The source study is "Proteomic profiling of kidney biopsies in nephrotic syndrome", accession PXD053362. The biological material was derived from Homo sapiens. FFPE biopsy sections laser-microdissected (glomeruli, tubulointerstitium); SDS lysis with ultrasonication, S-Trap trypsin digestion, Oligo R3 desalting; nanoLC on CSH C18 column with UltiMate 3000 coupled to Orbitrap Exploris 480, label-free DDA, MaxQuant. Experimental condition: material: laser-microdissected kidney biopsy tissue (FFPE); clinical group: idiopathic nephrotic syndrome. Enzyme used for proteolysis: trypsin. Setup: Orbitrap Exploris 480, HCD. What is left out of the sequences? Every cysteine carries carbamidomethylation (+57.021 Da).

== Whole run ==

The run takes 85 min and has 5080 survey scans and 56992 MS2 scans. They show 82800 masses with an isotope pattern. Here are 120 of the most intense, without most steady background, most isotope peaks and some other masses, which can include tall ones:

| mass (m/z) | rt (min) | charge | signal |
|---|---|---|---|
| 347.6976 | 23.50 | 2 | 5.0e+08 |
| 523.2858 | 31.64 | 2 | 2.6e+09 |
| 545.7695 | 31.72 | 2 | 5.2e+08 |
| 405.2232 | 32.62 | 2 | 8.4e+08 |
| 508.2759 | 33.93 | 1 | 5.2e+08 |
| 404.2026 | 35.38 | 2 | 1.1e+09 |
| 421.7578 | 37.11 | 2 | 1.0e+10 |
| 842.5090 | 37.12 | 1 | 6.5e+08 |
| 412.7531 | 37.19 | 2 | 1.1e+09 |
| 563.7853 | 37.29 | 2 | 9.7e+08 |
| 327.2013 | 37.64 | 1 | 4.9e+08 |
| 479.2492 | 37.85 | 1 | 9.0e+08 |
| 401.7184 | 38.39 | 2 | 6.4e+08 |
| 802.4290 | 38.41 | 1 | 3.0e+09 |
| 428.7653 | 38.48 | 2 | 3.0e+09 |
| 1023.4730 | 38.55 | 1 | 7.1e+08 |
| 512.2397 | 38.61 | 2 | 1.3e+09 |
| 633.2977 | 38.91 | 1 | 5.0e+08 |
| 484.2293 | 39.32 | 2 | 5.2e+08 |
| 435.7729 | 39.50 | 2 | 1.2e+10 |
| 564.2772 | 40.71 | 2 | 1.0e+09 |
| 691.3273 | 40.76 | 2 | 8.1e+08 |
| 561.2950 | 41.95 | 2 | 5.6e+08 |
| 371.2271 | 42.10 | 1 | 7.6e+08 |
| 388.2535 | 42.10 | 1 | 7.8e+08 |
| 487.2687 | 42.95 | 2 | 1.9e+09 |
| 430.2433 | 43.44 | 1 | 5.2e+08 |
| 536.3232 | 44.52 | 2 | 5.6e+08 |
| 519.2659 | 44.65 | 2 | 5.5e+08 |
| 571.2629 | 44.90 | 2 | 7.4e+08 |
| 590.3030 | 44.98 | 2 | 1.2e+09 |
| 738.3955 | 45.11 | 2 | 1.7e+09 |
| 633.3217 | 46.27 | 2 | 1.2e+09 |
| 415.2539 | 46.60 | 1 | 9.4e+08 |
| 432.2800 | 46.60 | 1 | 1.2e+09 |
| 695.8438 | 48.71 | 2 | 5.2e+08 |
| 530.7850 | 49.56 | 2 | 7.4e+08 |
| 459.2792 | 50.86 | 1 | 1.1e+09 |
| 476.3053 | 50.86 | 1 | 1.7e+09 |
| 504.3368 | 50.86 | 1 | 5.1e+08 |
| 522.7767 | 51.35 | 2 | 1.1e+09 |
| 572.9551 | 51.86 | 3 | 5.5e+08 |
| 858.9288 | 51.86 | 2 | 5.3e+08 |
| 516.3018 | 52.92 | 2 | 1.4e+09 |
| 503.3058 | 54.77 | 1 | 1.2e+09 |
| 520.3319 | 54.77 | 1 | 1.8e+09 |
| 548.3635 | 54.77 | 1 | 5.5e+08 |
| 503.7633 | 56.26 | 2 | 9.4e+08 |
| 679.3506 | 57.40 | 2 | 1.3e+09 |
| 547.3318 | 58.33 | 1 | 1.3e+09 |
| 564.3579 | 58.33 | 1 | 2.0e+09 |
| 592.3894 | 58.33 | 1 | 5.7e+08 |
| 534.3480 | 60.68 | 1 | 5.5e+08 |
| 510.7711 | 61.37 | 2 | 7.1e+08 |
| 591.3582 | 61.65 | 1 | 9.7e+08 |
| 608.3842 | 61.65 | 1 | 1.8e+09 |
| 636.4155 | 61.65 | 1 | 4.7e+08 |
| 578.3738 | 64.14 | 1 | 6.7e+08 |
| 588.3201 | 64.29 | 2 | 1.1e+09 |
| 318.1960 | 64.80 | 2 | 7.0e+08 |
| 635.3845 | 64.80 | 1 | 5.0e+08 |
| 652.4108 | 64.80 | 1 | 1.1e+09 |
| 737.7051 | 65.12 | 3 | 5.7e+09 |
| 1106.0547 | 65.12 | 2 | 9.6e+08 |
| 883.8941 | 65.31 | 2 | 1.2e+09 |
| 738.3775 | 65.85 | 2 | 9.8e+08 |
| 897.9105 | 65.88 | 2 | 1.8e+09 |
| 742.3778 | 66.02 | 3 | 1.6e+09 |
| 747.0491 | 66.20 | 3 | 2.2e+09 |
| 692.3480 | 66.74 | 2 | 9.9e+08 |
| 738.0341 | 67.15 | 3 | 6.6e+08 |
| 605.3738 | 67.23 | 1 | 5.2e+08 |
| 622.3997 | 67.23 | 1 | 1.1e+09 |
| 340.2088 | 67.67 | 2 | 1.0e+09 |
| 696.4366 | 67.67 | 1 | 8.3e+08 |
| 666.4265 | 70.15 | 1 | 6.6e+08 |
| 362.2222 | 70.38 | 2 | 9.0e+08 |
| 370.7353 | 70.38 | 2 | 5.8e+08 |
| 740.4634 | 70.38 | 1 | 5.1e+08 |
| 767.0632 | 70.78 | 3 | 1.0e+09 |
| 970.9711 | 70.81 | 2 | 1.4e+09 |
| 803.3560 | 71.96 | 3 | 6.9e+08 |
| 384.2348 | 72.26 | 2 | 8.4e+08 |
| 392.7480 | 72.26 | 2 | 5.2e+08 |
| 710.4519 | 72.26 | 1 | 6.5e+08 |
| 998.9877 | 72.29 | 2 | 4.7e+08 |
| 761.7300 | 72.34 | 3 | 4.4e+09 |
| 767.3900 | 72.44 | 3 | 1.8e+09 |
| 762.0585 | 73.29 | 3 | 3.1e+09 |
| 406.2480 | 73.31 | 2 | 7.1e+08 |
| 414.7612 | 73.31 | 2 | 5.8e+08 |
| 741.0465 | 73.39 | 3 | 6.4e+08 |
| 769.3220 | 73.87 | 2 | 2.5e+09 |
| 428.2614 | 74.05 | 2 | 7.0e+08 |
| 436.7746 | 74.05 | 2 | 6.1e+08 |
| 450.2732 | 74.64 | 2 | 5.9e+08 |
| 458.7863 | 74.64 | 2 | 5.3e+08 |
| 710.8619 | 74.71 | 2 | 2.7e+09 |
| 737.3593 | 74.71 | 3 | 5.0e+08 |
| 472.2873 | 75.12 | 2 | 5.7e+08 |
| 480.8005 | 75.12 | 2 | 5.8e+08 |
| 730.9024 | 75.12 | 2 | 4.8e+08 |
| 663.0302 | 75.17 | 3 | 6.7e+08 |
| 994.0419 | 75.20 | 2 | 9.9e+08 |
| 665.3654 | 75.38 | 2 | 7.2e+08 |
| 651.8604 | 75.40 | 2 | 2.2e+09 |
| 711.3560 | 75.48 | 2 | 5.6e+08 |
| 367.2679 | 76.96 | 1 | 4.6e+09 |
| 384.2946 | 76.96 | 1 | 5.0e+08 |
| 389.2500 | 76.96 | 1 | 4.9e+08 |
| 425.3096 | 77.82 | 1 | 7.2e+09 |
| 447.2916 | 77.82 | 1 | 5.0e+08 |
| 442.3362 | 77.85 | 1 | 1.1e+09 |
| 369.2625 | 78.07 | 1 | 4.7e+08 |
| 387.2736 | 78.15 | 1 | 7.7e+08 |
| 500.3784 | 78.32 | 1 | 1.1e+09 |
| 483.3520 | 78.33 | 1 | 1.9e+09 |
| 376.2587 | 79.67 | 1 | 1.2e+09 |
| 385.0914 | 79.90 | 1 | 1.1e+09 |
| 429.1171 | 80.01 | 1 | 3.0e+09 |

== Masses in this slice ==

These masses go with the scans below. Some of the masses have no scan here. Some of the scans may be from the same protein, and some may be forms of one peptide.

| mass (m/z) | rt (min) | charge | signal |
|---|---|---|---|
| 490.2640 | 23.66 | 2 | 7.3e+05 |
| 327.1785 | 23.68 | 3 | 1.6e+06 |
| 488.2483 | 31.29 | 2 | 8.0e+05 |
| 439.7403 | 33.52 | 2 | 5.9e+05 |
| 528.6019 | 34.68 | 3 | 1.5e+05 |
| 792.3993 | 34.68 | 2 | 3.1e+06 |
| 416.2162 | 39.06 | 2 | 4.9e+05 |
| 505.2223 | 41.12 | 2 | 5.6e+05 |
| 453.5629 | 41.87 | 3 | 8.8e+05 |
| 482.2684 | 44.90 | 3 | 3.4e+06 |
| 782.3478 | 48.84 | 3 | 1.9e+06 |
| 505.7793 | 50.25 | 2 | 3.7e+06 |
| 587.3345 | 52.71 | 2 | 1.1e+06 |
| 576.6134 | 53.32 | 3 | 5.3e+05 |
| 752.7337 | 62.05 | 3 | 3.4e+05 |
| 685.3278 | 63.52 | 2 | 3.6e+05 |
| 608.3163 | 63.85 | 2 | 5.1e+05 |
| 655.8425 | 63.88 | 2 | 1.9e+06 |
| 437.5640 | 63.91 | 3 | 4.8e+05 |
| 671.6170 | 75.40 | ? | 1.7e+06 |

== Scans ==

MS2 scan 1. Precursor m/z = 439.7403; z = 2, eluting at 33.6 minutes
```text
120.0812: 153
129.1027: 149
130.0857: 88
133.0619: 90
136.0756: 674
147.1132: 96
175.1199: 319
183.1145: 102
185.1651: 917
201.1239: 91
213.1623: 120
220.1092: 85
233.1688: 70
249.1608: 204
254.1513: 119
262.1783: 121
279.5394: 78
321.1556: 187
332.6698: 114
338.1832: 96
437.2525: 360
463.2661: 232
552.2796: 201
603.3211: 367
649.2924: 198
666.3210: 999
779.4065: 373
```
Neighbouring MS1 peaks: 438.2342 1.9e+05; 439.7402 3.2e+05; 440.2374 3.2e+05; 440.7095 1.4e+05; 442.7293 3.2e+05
Likeliest peptide: VLNDVYR
Assignment confidence: very high, 99%
Next best: none
Matched peaks: 175.1199: y1, 338.1832: y2, 437.2525: y3, 552.2796: y4, 666.3210: y5, 779.4065: y6, 213.1623: b2, 321.1556: y2-NH3, 649.2924: y5-NH3, 185.1651: a2, 136.0756: Y immonium

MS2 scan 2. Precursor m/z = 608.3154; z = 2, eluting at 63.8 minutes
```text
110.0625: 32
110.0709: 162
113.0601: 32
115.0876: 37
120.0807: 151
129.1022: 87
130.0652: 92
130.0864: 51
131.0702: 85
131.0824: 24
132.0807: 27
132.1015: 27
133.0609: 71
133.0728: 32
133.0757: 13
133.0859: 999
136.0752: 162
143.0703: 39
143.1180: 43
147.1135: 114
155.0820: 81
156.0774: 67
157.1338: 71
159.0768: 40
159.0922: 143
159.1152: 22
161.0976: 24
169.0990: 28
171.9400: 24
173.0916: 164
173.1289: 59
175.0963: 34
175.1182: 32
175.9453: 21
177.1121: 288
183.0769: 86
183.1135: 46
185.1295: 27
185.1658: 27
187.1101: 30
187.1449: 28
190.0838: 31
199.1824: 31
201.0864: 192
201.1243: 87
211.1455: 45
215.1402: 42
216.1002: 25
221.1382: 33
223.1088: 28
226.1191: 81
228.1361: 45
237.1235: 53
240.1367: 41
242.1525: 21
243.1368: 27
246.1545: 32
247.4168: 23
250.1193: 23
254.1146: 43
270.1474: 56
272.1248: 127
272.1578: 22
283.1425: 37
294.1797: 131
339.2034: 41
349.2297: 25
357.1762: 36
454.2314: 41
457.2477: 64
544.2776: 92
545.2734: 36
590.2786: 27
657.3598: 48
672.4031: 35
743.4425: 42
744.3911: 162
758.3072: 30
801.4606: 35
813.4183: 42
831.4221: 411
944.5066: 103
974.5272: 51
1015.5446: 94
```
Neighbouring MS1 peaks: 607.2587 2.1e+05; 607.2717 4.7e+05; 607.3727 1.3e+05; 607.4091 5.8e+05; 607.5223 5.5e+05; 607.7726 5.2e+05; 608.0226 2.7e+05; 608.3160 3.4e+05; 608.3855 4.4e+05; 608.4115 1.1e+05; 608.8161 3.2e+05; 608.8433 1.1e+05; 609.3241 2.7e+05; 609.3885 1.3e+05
Likeliest peptide: EAALSSLSYFK
Assignment confidence: very high, 99%
Next best: none
Matched peaks: 147.1135: y1, 294.1797: y2, 457.2477: y3, 544.2776: y4, 657.3598: y5, 744.3911: y6, 831.4221: y7, 944.5066: y8, 1015.5446: y9, 201.0864: b2, 272.1248: b3, 129.1022: y1-H2O, 130.0864: y1-NH3, 813.4183: y7-H2O, 183.0769: b2-H2O, 254.1146: b3-H2O, 454.2314: b5-H2O, 173.0916: a2, 272.1578: int. ALS, 120.0807: F immonium, 136.0752: Y immonium

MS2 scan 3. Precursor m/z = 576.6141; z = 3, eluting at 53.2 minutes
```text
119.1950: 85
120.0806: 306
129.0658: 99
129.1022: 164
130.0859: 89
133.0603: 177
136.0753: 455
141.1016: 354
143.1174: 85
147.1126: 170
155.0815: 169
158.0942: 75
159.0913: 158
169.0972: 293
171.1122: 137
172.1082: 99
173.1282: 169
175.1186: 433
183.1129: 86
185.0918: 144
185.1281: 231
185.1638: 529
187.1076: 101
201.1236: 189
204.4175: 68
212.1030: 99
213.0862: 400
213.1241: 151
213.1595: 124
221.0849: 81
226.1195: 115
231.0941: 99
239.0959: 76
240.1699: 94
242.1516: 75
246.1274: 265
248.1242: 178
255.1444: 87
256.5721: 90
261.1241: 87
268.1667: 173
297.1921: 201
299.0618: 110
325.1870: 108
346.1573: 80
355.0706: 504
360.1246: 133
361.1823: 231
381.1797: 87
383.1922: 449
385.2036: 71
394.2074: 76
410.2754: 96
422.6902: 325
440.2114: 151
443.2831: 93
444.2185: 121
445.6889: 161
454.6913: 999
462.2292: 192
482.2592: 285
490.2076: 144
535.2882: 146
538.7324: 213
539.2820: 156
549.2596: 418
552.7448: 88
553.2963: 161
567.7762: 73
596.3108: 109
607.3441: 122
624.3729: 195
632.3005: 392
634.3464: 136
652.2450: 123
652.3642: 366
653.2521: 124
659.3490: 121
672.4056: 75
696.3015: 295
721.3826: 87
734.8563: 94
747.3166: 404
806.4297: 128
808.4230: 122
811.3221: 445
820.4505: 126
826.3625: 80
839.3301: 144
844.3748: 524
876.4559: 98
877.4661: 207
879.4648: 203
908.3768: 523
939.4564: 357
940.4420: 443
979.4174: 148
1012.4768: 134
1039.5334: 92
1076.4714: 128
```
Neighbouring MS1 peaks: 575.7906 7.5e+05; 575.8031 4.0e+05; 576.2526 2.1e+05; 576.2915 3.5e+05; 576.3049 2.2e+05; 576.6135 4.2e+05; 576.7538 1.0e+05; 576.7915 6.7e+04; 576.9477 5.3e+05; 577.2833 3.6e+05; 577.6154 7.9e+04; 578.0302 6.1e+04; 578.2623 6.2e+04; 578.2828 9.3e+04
Likeliest peptide: IGPGIDVPAPDM(ox)STGER
Assignment confidence: very high, 99%
Next best: none
Matched peaks: 175.1186: y1, 361.1823: y3, 462.2292: y4, 549.2596: y5, 696.3015: y6, 811.3221: y7, 908.3768: y8, 454.6913: y8++, 979.4174: y9, 490.2076: y9++, 1076.4714: y10, 538.7324: y10++, 171.1122: b2, 268.1667: b3, 325.1870: b4, 553.2963: b6, 652.3642: b7, 820.4505: b9, 158.0942: y1-NH3, 444.2185: y4-H2O, 632.3005: y6-CH4SO, 844.3748: y8-CH4SO, 422.6902: y8-CH4SO++, 445.6889: y8-H2O++, 535.2882: b6-H2O, 634.3464: b7-H2O, 143.1174: a2, 240.1699: a3, 297.1921: a4, 624.3729: a7, 212.1030: int. GPG, 383.1922: int. PGID, 482.2592: int. PGIDV

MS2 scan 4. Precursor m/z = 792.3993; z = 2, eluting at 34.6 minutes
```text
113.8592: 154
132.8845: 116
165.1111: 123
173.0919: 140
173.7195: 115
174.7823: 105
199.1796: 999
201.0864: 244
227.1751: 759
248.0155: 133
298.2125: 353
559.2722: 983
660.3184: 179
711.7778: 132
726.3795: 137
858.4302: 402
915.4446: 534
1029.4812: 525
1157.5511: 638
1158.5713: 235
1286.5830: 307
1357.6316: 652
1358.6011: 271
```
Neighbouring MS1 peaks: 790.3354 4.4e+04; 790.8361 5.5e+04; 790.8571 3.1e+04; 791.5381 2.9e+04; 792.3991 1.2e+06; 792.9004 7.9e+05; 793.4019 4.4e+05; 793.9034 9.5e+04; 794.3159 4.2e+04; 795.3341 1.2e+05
Likeliest peptide: IIAEGANGPTTPEADK
Assignment confidence: very high, 99%
Next best: none
Matched peaks: 559.2722: y5, 660.3184: y6, 858.4302: y8, 915.4446: y9, 1029.4812: y10, 1157.5511: y12, 1286.5830: y13, 1357.6316: y14, 227.1751: b2, 298.2125: b3, 726.3795: b8, 199.1796: a2, 173.0919: int. AE-CO, 201.0864: int. AE

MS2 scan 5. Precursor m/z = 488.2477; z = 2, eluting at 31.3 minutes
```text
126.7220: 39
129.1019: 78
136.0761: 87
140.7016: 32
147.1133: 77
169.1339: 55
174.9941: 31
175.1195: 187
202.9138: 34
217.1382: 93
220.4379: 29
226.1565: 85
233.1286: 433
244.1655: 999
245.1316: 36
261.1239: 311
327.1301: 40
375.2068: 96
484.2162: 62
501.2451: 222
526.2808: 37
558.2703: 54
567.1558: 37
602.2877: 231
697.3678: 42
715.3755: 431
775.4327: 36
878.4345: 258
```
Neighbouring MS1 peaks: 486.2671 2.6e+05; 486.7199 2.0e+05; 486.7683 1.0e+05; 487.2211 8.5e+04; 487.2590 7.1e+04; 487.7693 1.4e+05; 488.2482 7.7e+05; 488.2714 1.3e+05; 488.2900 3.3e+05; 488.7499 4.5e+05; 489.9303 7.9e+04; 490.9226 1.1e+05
Likeliest peptide: PYLTPNDR
Assignment confidence: very high, 99%
Next best: none
Matched peaks: 175.1195: y1, 501.2451: y4, 602.2877: y5, 715.3755: y6, 878.4345: y7, 261.1239: b2, 484.2162: y4-NH3, 697.3678: y6-H2O, 233.1286: a2, 327.1301: int. PND, 136.0761: Y immonium

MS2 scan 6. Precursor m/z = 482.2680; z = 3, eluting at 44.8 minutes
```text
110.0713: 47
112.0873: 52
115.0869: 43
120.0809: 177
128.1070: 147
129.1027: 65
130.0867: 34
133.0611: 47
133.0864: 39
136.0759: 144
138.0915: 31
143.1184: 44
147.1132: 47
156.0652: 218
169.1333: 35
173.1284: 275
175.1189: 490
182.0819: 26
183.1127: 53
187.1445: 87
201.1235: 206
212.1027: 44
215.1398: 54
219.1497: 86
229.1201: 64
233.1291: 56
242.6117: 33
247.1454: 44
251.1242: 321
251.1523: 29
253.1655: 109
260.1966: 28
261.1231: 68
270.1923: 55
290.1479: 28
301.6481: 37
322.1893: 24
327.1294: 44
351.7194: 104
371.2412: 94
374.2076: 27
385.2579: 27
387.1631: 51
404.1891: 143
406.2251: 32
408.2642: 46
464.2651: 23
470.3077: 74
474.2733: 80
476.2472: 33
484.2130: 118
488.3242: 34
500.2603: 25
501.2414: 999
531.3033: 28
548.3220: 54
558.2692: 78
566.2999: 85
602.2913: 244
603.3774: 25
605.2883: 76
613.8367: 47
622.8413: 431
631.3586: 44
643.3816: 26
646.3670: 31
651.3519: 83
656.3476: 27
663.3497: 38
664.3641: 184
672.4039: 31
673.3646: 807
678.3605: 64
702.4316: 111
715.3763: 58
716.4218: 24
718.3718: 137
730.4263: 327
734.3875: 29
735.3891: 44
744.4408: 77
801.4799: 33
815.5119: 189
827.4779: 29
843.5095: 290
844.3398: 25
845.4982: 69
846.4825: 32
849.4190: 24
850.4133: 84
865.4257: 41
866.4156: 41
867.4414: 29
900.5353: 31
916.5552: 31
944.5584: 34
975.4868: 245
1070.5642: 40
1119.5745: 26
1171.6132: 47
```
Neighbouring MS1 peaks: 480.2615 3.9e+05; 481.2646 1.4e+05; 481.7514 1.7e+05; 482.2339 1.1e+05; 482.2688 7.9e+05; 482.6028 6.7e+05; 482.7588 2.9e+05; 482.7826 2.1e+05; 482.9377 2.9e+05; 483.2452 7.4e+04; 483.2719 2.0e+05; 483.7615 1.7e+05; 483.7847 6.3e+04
Relative to scan 5, the neutral mass is about 469.30 Da heavier. Shared peaks include that scan's y1, y4, y5 and y6. Shifted by that mass: scan 5's b2 to 730.4263 (b6 here).
Likeliest peptide: VTLRPYLTPNDR
Assignment confidence: very high, 99%
Next best: none
Matched peaks: 175.1189: y1, 290.1479: y2, 404.1891: y3, 501.2414: y4, 251.1242: y4++, 602.2913: y5, 301.6481: y5++, 715.3763: y6, 975.4868: y8, 566.2999: y9++, 622.8413: y10++, 673.3646: y11++, 201.1235: b2, 470.3077: b4, 730.4263: b6, 843.5095: b7, 944.5584: b8, 387.1631: y3-NH3, 484.2130: y4-NH3, 242.6117: y4-NH3++, 613.8367: y10-H2O++, 664.3641: y11-H2O++, 183.1127: b2-H2O, 464.2651: b8-NH3++, 173.1284: a2, 702.4316: a6, 815.5119: a7, 187.1445: int. TL-CO, 212.1027: int. PN, 215.1398: int. TL, 233.1291: int. PY-CO, 261.1231: int. PY, 270.1923: int. LR, 327.1294: int. PND, 371.2412: int. TLR, 374.2076: int. PYL, 112.0873: R-NH3 immonium, 136.0759: Y immonium

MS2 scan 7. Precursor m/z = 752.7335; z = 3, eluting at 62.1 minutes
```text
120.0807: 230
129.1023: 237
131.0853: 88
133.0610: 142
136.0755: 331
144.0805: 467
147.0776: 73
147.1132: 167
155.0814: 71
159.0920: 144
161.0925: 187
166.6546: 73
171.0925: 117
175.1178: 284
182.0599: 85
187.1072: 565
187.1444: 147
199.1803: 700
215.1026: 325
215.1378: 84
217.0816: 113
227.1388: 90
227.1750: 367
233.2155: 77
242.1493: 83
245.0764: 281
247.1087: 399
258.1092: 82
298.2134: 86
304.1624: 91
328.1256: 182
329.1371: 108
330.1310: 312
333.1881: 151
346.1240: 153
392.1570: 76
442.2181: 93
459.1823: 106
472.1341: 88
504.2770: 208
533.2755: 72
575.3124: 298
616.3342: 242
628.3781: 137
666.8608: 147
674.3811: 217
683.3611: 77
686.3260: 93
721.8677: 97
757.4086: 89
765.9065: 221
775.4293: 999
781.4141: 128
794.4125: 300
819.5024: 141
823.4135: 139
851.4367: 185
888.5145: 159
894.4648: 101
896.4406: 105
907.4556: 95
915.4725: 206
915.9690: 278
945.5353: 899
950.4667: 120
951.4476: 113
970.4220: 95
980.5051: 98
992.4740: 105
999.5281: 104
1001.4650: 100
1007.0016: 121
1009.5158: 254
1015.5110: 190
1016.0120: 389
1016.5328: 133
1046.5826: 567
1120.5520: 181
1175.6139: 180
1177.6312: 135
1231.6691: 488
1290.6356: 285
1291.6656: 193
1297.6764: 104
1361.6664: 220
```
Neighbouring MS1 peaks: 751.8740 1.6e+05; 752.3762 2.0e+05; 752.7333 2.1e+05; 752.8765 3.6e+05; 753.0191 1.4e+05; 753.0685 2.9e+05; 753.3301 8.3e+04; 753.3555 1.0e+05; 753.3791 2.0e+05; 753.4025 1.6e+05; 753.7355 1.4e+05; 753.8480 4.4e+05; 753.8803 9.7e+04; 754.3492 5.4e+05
Compared with scan 4, this peptide measures about 672.39 Da heavier. Recurring here: scan 4's b2 and b3. Shifted by that mass: that scan's y5 to 1231.6691 (y10 here).
Likeliest peptide: IIAEGANGPTTPEADK(me)IFLER
Assignment confidence: moderate, 75%
Next best: IIAEGANGPTTPEADKIFLE(me)R - very low, 5%; something else - very low, 20%
The site of the modification is ambiguous.
Matched peaks under the best match: 175.1178: y1, 304.1624: y2, 819.5024: y6, 1231.6691: y10, 616.3342: y10++, 666.8608: y11++, 765.9065: y13++, 794.4125: y14++, 851.4367: y15++, 915.4725: y17++, 1015.5110: y19++, 227.1750: b2, 298.2134: b3, 757.4086: y13-NH3++, 1007.0016: y19-NH3++, 907.4556: b10-NH3, 199.1803: a2, 258.1092: int. AEG, 120.0807: F immonium, 915.9690: y17++ iso1, 1016.0120: y19++ iso1

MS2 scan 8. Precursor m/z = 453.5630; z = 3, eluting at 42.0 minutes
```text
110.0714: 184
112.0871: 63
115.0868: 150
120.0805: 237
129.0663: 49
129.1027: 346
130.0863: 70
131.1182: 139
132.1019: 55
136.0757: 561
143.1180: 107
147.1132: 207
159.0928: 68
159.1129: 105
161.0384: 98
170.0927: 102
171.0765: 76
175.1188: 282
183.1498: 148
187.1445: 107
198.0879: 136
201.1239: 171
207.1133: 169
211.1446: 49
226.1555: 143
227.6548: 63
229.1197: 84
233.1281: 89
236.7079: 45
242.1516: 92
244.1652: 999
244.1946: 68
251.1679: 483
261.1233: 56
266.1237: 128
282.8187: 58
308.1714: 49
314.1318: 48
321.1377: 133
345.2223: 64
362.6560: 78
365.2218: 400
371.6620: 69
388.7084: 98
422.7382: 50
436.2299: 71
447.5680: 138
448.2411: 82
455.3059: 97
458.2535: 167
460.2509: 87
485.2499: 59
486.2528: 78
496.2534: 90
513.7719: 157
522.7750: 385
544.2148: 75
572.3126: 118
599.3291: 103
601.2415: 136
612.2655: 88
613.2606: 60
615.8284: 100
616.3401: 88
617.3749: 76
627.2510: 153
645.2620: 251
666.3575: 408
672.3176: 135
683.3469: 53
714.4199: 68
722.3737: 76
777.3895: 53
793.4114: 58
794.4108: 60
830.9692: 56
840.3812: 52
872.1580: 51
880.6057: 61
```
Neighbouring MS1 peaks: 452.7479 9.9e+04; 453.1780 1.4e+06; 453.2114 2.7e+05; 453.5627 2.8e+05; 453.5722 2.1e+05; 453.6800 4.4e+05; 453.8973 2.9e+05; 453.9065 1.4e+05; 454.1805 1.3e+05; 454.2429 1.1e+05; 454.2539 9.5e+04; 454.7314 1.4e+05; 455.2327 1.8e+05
Likeliest peptide: AGHYDTPYPLPK
Assignment confidence: very high, 99%
Next best: none
Matched peaks: 147.1132: y1, 244.1652: y2, 227.6548: y4++, 617.3749: y5, 714.4199: y6, 129.0663: b2, 266.1237: b3, 544.2148: b5, 645.2620: b6, 371.6620: b7++, 129.1027: y1-H2O, 130.0863: y1-NH3, 226.1555: y2-H2O, 627.2510: b6-H2O, 314.1318: b6-H2O++, 362.6560: b7-H2O++, 110.0714: H immonium, 136.0757: Y immonium

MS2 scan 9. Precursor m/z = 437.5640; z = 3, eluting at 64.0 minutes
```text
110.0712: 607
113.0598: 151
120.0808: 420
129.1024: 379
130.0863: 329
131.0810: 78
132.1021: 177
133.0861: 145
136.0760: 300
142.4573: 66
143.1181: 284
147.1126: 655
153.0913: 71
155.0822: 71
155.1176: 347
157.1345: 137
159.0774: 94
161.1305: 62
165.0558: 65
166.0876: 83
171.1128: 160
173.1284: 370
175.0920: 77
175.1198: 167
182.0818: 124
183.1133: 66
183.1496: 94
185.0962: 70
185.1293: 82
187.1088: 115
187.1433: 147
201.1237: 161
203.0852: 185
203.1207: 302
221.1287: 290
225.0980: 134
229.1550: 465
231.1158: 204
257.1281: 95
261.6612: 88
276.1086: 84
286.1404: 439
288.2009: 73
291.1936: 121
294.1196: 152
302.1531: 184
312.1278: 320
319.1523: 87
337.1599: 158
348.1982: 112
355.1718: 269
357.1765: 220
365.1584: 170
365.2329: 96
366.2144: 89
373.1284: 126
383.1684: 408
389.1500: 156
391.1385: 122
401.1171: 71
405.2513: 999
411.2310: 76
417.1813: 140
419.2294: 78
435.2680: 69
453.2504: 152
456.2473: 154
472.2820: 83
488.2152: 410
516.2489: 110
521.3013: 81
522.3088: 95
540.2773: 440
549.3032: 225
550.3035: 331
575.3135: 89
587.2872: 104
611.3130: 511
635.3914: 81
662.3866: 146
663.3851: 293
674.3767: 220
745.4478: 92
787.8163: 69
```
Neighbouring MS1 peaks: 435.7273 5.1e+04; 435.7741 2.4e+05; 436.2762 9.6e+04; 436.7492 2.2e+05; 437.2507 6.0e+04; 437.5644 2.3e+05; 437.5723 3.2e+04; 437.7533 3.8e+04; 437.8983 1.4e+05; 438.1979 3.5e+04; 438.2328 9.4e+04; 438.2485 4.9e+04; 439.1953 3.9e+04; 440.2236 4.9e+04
Likeliest peptide: VMAVDALASSHPL
Assignment confidence: very high, 99%
Next best: none
Matched peaks: 132.1021: y1, 229.1550: y2, 366.2144: y3, 453.2504: y4, 540.2773: y5, 611.3130: y6, 231.1158: b2, 302.1531: b3, 516.2489: b5, 587.2872: b6, 203.1207: a2, 286.1404: int. AVD, 294.1196: int. SSH-H2O, 312.1278: int. SSH, 357.1765: int. AVDA, 383.1684: int. ASSH, 417.1813: int. MAVD, 110.0712: H immonium

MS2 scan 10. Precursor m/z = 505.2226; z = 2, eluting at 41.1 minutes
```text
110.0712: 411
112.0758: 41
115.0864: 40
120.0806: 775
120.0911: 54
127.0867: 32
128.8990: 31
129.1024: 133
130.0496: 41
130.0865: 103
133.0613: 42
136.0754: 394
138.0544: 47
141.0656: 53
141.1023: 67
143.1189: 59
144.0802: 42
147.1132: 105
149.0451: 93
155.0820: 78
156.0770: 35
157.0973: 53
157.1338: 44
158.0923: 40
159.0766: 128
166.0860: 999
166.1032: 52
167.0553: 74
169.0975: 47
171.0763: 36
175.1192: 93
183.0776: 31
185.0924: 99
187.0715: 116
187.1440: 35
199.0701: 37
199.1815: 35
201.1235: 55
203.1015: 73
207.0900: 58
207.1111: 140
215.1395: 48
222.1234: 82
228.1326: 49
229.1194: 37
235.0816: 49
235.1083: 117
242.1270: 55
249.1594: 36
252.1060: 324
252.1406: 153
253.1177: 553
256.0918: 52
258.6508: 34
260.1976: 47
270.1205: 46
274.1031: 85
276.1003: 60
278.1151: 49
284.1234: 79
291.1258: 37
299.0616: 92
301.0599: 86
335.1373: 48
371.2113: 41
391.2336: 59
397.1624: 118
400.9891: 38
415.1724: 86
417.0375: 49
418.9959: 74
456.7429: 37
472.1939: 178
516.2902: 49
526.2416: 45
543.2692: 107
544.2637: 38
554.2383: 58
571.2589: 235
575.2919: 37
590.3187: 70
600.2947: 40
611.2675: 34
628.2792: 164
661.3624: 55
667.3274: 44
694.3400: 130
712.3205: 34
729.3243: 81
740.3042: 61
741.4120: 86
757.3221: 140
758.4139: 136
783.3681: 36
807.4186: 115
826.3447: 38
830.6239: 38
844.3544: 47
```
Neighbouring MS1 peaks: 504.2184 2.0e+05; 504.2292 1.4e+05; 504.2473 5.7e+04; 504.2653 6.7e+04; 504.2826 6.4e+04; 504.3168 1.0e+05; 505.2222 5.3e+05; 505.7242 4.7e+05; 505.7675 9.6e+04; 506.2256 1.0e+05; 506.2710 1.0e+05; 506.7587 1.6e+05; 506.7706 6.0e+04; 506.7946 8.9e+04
Likeliest peptide: HNYGVGESF
Assignment confidence: very high, 99%
Next best: none
Matched peaks: 166.0860: y1, 253.1177: y2, 252.1060: b2, 415.1724: b3, 472.1939: b4, 571.2589: b5, 628.2792: b6, 757.3221: b7, 844.3544: b8, 235.1083: y2-H2O, 235.0816: b2-NH3, 397.1624: b3-H2O, 554.2383: b5-NH3, 740.3042: b7-NH3, 826.3447: b8-H2O, 729.3243: a7, 129.1024: int. GV-CO, 157.0973: int. GV, 159.0766: int. GE-CO, 187.0715: int. GE, 256.0918: int. GES-H2O, 274.1031: int. GES, 110.0712: H immonium, 120.0806: F immonium, 136.0754: Y immonium

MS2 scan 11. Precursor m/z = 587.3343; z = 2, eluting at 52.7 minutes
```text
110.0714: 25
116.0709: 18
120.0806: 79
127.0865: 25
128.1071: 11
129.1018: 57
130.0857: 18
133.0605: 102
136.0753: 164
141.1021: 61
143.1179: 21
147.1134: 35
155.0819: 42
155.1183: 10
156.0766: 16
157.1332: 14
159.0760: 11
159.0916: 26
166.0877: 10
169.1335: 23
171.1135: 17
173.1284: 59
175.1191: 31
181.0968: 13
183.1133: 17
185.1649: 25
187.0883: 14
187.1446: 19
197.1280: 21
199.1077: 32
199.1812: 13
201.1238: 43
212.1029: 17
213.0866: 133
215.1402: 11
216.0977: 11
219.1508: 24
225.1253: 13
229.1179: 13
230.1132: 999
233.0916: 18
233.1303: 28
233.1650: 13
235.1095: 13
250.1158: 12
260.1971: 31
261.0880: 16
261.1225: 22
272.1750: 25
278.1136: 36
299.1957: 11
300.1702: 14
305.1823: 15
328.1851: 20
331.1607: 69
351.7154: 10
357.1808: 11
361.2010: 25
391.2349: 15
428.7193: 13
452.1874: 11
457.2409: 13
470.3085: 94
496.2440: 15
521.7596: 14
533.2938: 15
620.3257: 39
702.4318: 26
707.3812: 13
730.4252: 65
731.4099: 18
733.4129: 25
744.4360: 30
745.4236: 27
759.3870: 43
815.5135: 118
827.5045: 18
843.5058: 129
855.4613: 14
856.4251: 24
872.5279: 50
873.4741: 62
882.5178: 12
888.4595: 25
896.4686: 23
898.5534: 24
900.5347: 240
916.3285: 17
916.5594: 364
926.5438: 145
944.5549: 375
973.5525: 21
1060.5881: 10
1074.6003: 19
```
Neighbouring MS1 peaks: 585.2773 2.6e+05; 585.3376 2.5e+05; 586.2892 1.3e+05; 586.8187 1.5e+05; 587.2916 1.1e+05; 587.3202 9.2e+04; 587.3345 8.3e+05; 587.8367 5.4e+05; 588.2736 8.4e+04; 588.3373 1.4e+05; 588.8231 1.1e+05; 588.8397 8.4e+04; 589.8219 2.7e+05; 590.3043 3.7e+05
Compared with scan 6, this peptide measures about 271.13 Da lighter. Recurring here: scan 6's b2, b4, b6, b7 and b8. Moved by the same mass: scan 6's y3 to 133.0605 (y1 here), y4 to 230.1132 (y2 here), y5 to 331.1607 (y3 here).
Likeliest peptide: VTLRPYLTPN
Assignment confidence: very high, 99%
Next best: none
Matched peaks: 133.0605: y1, 230.1132: y2, 331.1607: y3, 973.5525: y8, 1074.6003: y9, 201.1238: b2, 470.3085: b4, 730.4252: b6, 843.5058: b7, 944.5549: b8, 212.1029: y2-H2O, 213.0866: y2-NH3, 183.1133: b2-H2O, 926.5438: b8-H2O, 173.1284: a2, 702.4318: a6, 815.5135: a7, 916.5594: a8, 171.1135: int. TP-CO, 181.0968: int. TP-H2O, 187.1446: int. TL-CO, 197.1280: int. TL-H2O, 199.1077: int. TP, 215.1402: int. TL, 233.1303: int. PY-CO, 261.1225: int. PY, 136.0753: Y immonium

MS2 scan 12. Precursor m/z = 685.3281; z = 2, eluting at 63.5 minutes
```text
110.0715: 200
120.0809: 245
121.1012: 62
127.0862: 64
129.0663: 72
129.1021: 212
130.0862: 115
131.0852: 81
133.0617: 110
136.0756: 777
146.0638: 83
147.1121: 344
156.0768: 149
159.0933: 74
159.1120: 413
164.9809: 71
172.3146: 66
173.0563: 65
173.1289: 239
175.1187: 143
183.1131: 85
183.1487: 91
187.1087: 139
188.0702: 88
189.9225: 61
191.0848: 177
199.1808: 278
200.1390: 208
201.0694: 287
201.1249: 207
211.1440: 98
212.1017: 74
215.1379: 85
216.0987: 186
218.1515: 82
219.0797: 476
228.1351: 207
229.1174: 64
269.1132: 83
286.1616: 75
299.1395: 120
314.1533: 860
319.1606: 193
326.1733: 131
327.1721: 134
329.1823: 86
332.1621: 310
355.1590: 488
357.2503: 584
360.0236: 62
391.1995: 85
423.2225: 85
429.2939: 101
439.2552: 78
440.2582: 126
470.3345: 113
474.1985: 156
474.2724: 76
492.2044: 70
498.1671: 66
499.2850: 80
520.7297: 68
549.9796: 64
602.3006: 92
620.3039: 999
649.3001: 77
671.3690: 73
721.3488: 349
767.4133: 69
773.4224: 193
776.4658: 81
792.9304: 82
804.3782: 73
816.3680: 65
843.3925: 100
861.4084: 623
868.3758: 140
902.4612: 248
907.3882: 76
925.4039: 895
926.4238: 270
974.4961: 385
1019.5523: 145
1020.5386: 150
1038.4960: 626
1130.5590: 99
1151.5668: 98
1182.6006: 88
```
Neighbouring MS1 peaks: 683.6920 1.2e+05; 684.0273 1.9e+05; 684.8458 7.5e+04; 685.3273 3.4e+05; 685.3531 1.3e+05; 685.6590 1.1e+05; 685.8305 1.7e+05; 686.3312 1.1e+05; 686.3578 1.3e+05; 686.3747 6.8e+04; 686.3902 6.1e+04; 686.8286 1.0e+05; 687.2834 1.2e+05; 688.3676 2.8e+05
Likeliest peptide: MSILGM(ox)TPGFGDK
Assignment confidence: very high, 99%
Next best: none
Matched peaks: 147.1121: y1, 319.1606: y3, 620.3039: y6, 721.3488: y7, 868.3758: y8, 925.4039: y9, 1038.4960: y10, 1151.5668: y11, 219.0797: b2, 332.1621: b3, 649.3001: b6, 129.1021: y1-H2O, 130.0862: y1-NH3, 602.3006: y6-H2O, 861.4084: y9-CH4SO, 907.3882: y9-H2O, 974.4961: y10-CH4SO, 201.0694: b2-H2O, 314.1533: b3-H2O, 191.0848: a2, 474.1985: int. PGFGD, 120.0809: F immonium

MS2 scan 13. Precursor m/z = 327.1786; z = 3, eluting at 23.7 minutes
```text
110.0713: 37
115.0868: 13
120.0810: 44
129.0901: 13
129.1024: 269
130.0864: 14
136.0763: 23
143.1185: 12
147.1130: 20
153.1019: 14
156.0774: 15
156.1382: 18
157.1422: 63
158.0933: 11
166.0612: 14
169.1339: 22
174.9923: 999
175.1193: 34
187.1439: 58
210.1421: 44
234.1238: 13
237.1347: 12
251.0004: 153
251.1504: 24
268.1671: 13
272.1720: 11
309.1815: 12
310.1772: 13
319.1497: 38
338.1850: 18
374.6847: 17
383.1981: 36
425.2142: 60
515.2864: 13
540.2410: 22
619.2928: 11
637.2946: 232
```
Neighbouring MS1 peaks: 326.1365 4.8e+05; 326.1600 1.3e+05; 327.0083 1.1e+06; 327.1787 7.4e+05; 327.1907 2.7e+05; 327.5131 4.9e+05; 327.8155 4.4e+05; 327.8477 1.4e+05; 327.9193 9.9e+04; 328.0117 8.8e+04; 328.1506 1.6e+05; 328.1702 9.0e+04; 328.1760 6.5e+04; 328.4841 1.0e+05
Likeliest peptide: TLKPDSYR
Assignment confidence: very high, 99%
Next best: none
Matched peaks: 175.1193: y1, 338.1850: y2, 425.2142: y3, 540.2410: y4, 637.2946: y5, 319.1497: y5++, 383.1981: y6++, 158.0933: y1-NH3, 374.6847: y6-NH3++, 187.1439: a2, 136.0763: Y immonium

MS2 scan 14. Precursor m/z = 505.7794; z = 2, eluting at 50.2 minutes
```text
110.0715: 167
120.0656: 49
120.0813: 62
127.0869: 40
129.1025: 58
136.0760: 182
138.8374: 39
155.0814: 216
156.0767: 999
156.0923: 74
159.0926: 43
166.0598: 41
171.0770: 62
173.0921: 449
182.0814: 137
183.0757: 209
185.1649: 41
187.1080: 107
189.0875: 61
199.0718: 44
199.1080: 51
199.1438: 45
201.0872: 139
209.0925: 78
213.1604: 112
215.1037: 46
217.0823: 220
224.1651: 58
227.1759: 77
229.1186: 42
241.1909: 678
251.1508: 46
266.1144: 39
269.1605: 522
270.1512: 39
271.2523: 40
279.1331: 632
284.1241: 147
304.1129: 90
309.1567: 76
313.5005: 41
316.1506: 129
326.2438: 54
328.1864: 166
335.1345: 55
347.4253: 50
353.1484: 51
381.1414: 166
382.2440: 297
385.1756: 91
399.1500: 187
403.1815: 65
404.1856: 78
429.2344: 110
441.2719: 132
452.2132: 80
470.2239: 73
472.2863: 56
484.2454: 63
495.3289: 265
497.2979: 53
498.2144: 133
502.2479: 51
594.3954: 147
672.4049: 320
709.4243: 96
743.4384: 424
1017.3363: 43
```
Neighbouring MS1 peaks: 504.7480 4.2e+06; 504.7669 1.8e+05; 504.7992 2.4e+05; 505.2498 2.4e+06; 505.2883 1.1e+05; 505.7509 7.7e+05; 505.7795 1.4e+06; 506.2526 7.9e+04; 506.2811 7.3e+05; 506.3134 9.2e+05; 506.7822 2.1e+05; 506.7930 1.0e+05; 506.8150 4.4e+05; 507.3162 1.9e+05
Likeliest peptide: EATDVIIIH
Assignment confidence: very high, 99%
Next best: none
Matched peaks: 156.0767: y1, 269.1605: y2, 382.2440: y3, 495.3289: y4, 594.3954: y5, 709.4243: y6, 201.0872: b2, 251.1508: y2-H2O, 183.0757: b2-H2O, 284.1241: b3-H2O, 399.1500: b4-H2O, 498.2144: b5-H2O, 173.0921: a2, 316.1506: int. TDV, 326.2438: int. VII, 328.1864: int. DVI, 429.2344: int. TDVI, 441.2719: int. DVII, 110.0715: H immonium

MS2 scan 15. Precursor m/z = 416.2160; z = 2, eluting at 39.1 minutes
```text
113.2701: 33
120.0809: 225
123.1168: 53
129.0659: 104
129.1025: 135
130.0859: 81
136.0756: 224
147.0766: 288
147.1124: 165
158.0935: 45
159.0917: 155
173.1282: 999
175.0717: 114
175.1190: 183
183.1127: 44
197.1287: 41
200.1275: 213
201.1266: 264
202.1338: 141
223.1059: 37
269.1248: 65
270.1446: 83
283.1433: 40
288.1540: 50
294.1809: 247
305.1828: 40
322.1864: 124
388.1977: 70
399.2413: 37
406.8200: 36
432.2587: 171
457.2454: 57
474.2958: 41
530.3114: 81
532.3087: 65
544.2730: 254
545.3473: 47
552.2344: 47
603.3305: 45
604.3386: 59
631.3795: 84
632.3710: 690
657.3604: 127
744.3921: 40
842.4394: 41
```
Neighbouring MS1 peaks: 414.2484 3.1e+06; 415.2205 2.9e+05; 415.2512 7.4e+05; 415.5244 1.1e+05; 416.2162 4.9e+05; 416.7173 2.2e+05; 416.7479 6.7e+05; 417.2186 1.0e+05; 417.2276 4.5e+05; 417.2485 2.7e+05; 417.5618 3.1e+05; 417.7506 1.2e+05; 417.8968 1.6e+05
Compared with scan 2, this peptide measures about 384.20 Da lighter. Recurring here: that scan's y1, y2, y3, y4, y5 and y6.
Likeliest peptide: SSLSYFK
Assignment confidence: very high, 99%
Next best: none
Matched peaks: 147.1124: y1, 294.1809: y2, 457.2454: y3, 544.2730: y4, 657.3604: y5, 744.3921: y6, 175.0717: b2, 288.1540: b3, 129.1025: y1-H2O, 130.0859: y1-NH3, 270.1446: b3-H2O, 147.0766: a2, 120.0809: F immonium, 136.0756: Y immonium

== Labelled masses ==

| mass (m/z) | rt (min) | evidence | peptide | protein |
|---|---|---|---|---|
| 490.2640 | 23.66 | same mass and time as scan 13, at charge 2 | TLKPDSYR | ANPEP |
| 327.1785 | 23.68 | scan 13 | TLKPDSYR | ANPEP |
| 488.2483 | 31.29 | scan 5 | PYLTPNDR | ANPEP |
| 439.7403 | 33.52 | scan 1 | VLNDVYR | ANPEP |
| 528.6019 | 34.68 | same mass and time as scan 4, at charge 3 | IIAEGANGPTTPEADK | GLUD1 (or a close relative) |
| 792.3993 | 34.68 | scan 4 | IIAEGANGPTTPEADK | GLUD1 (or a close relative) |
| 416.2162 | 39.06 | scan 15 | SSLSYFK | ANPEP |
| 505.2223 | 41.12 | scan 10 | HNYGVGESF | HLA-DRB3 (or a close relative) |
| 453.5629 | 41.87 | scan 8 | AGHYDTPYPLPK | ANPEP |
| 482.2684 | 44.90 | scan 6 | VTLRPYLTPNDR | ANPEP |
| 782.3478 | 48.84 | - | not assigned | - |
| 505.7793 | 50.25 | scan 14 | EATDVIIIH | ANPEP |
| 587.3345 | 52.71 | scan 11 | VTLRPYLTPN | ANPEP |
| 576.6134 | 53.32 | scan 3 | IGPGIDVPAPDM(ox)STGER | GLUD1 |
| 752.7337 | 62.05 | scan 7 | IIAEGANGPTTPEADK(me)IFLER (uncertain) | GLUD1 (or a close relative), if the peptide is right |
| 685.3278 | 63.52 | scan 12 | MSILGM(ox)TPGFGDK | GLUD1 |
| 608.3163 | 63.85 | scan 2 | EAALSSLSYFK | ANPEP |
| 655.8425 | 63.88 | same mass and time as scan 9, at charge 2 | VMAVDALASSHPL | ANPEP |
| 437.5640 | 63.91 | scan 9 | VMAVDALASSHPL | ANPEP |
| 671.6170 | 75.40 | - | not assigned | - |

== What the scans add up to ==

- Scans 1, 2, 5, 6, 8, 9, 11, 13, 14 and 15: 10 peptides of Aminopeptidase N (ANPEP, P15144). These scans cover residues 79-98, 115-123, 329-340, 436-455 and 696-706 of its 967 residues.
- Scans 3, 4 and 12: 3 peptides of Glutamate dehydrogenase 1, mitochondrial (GLUD1, P00367). These scans cover residues 215-231, 290-302 and 400-415 of its 558 residues. 1 of the peptides could also come from a close relative. Scan 7 may belong here too.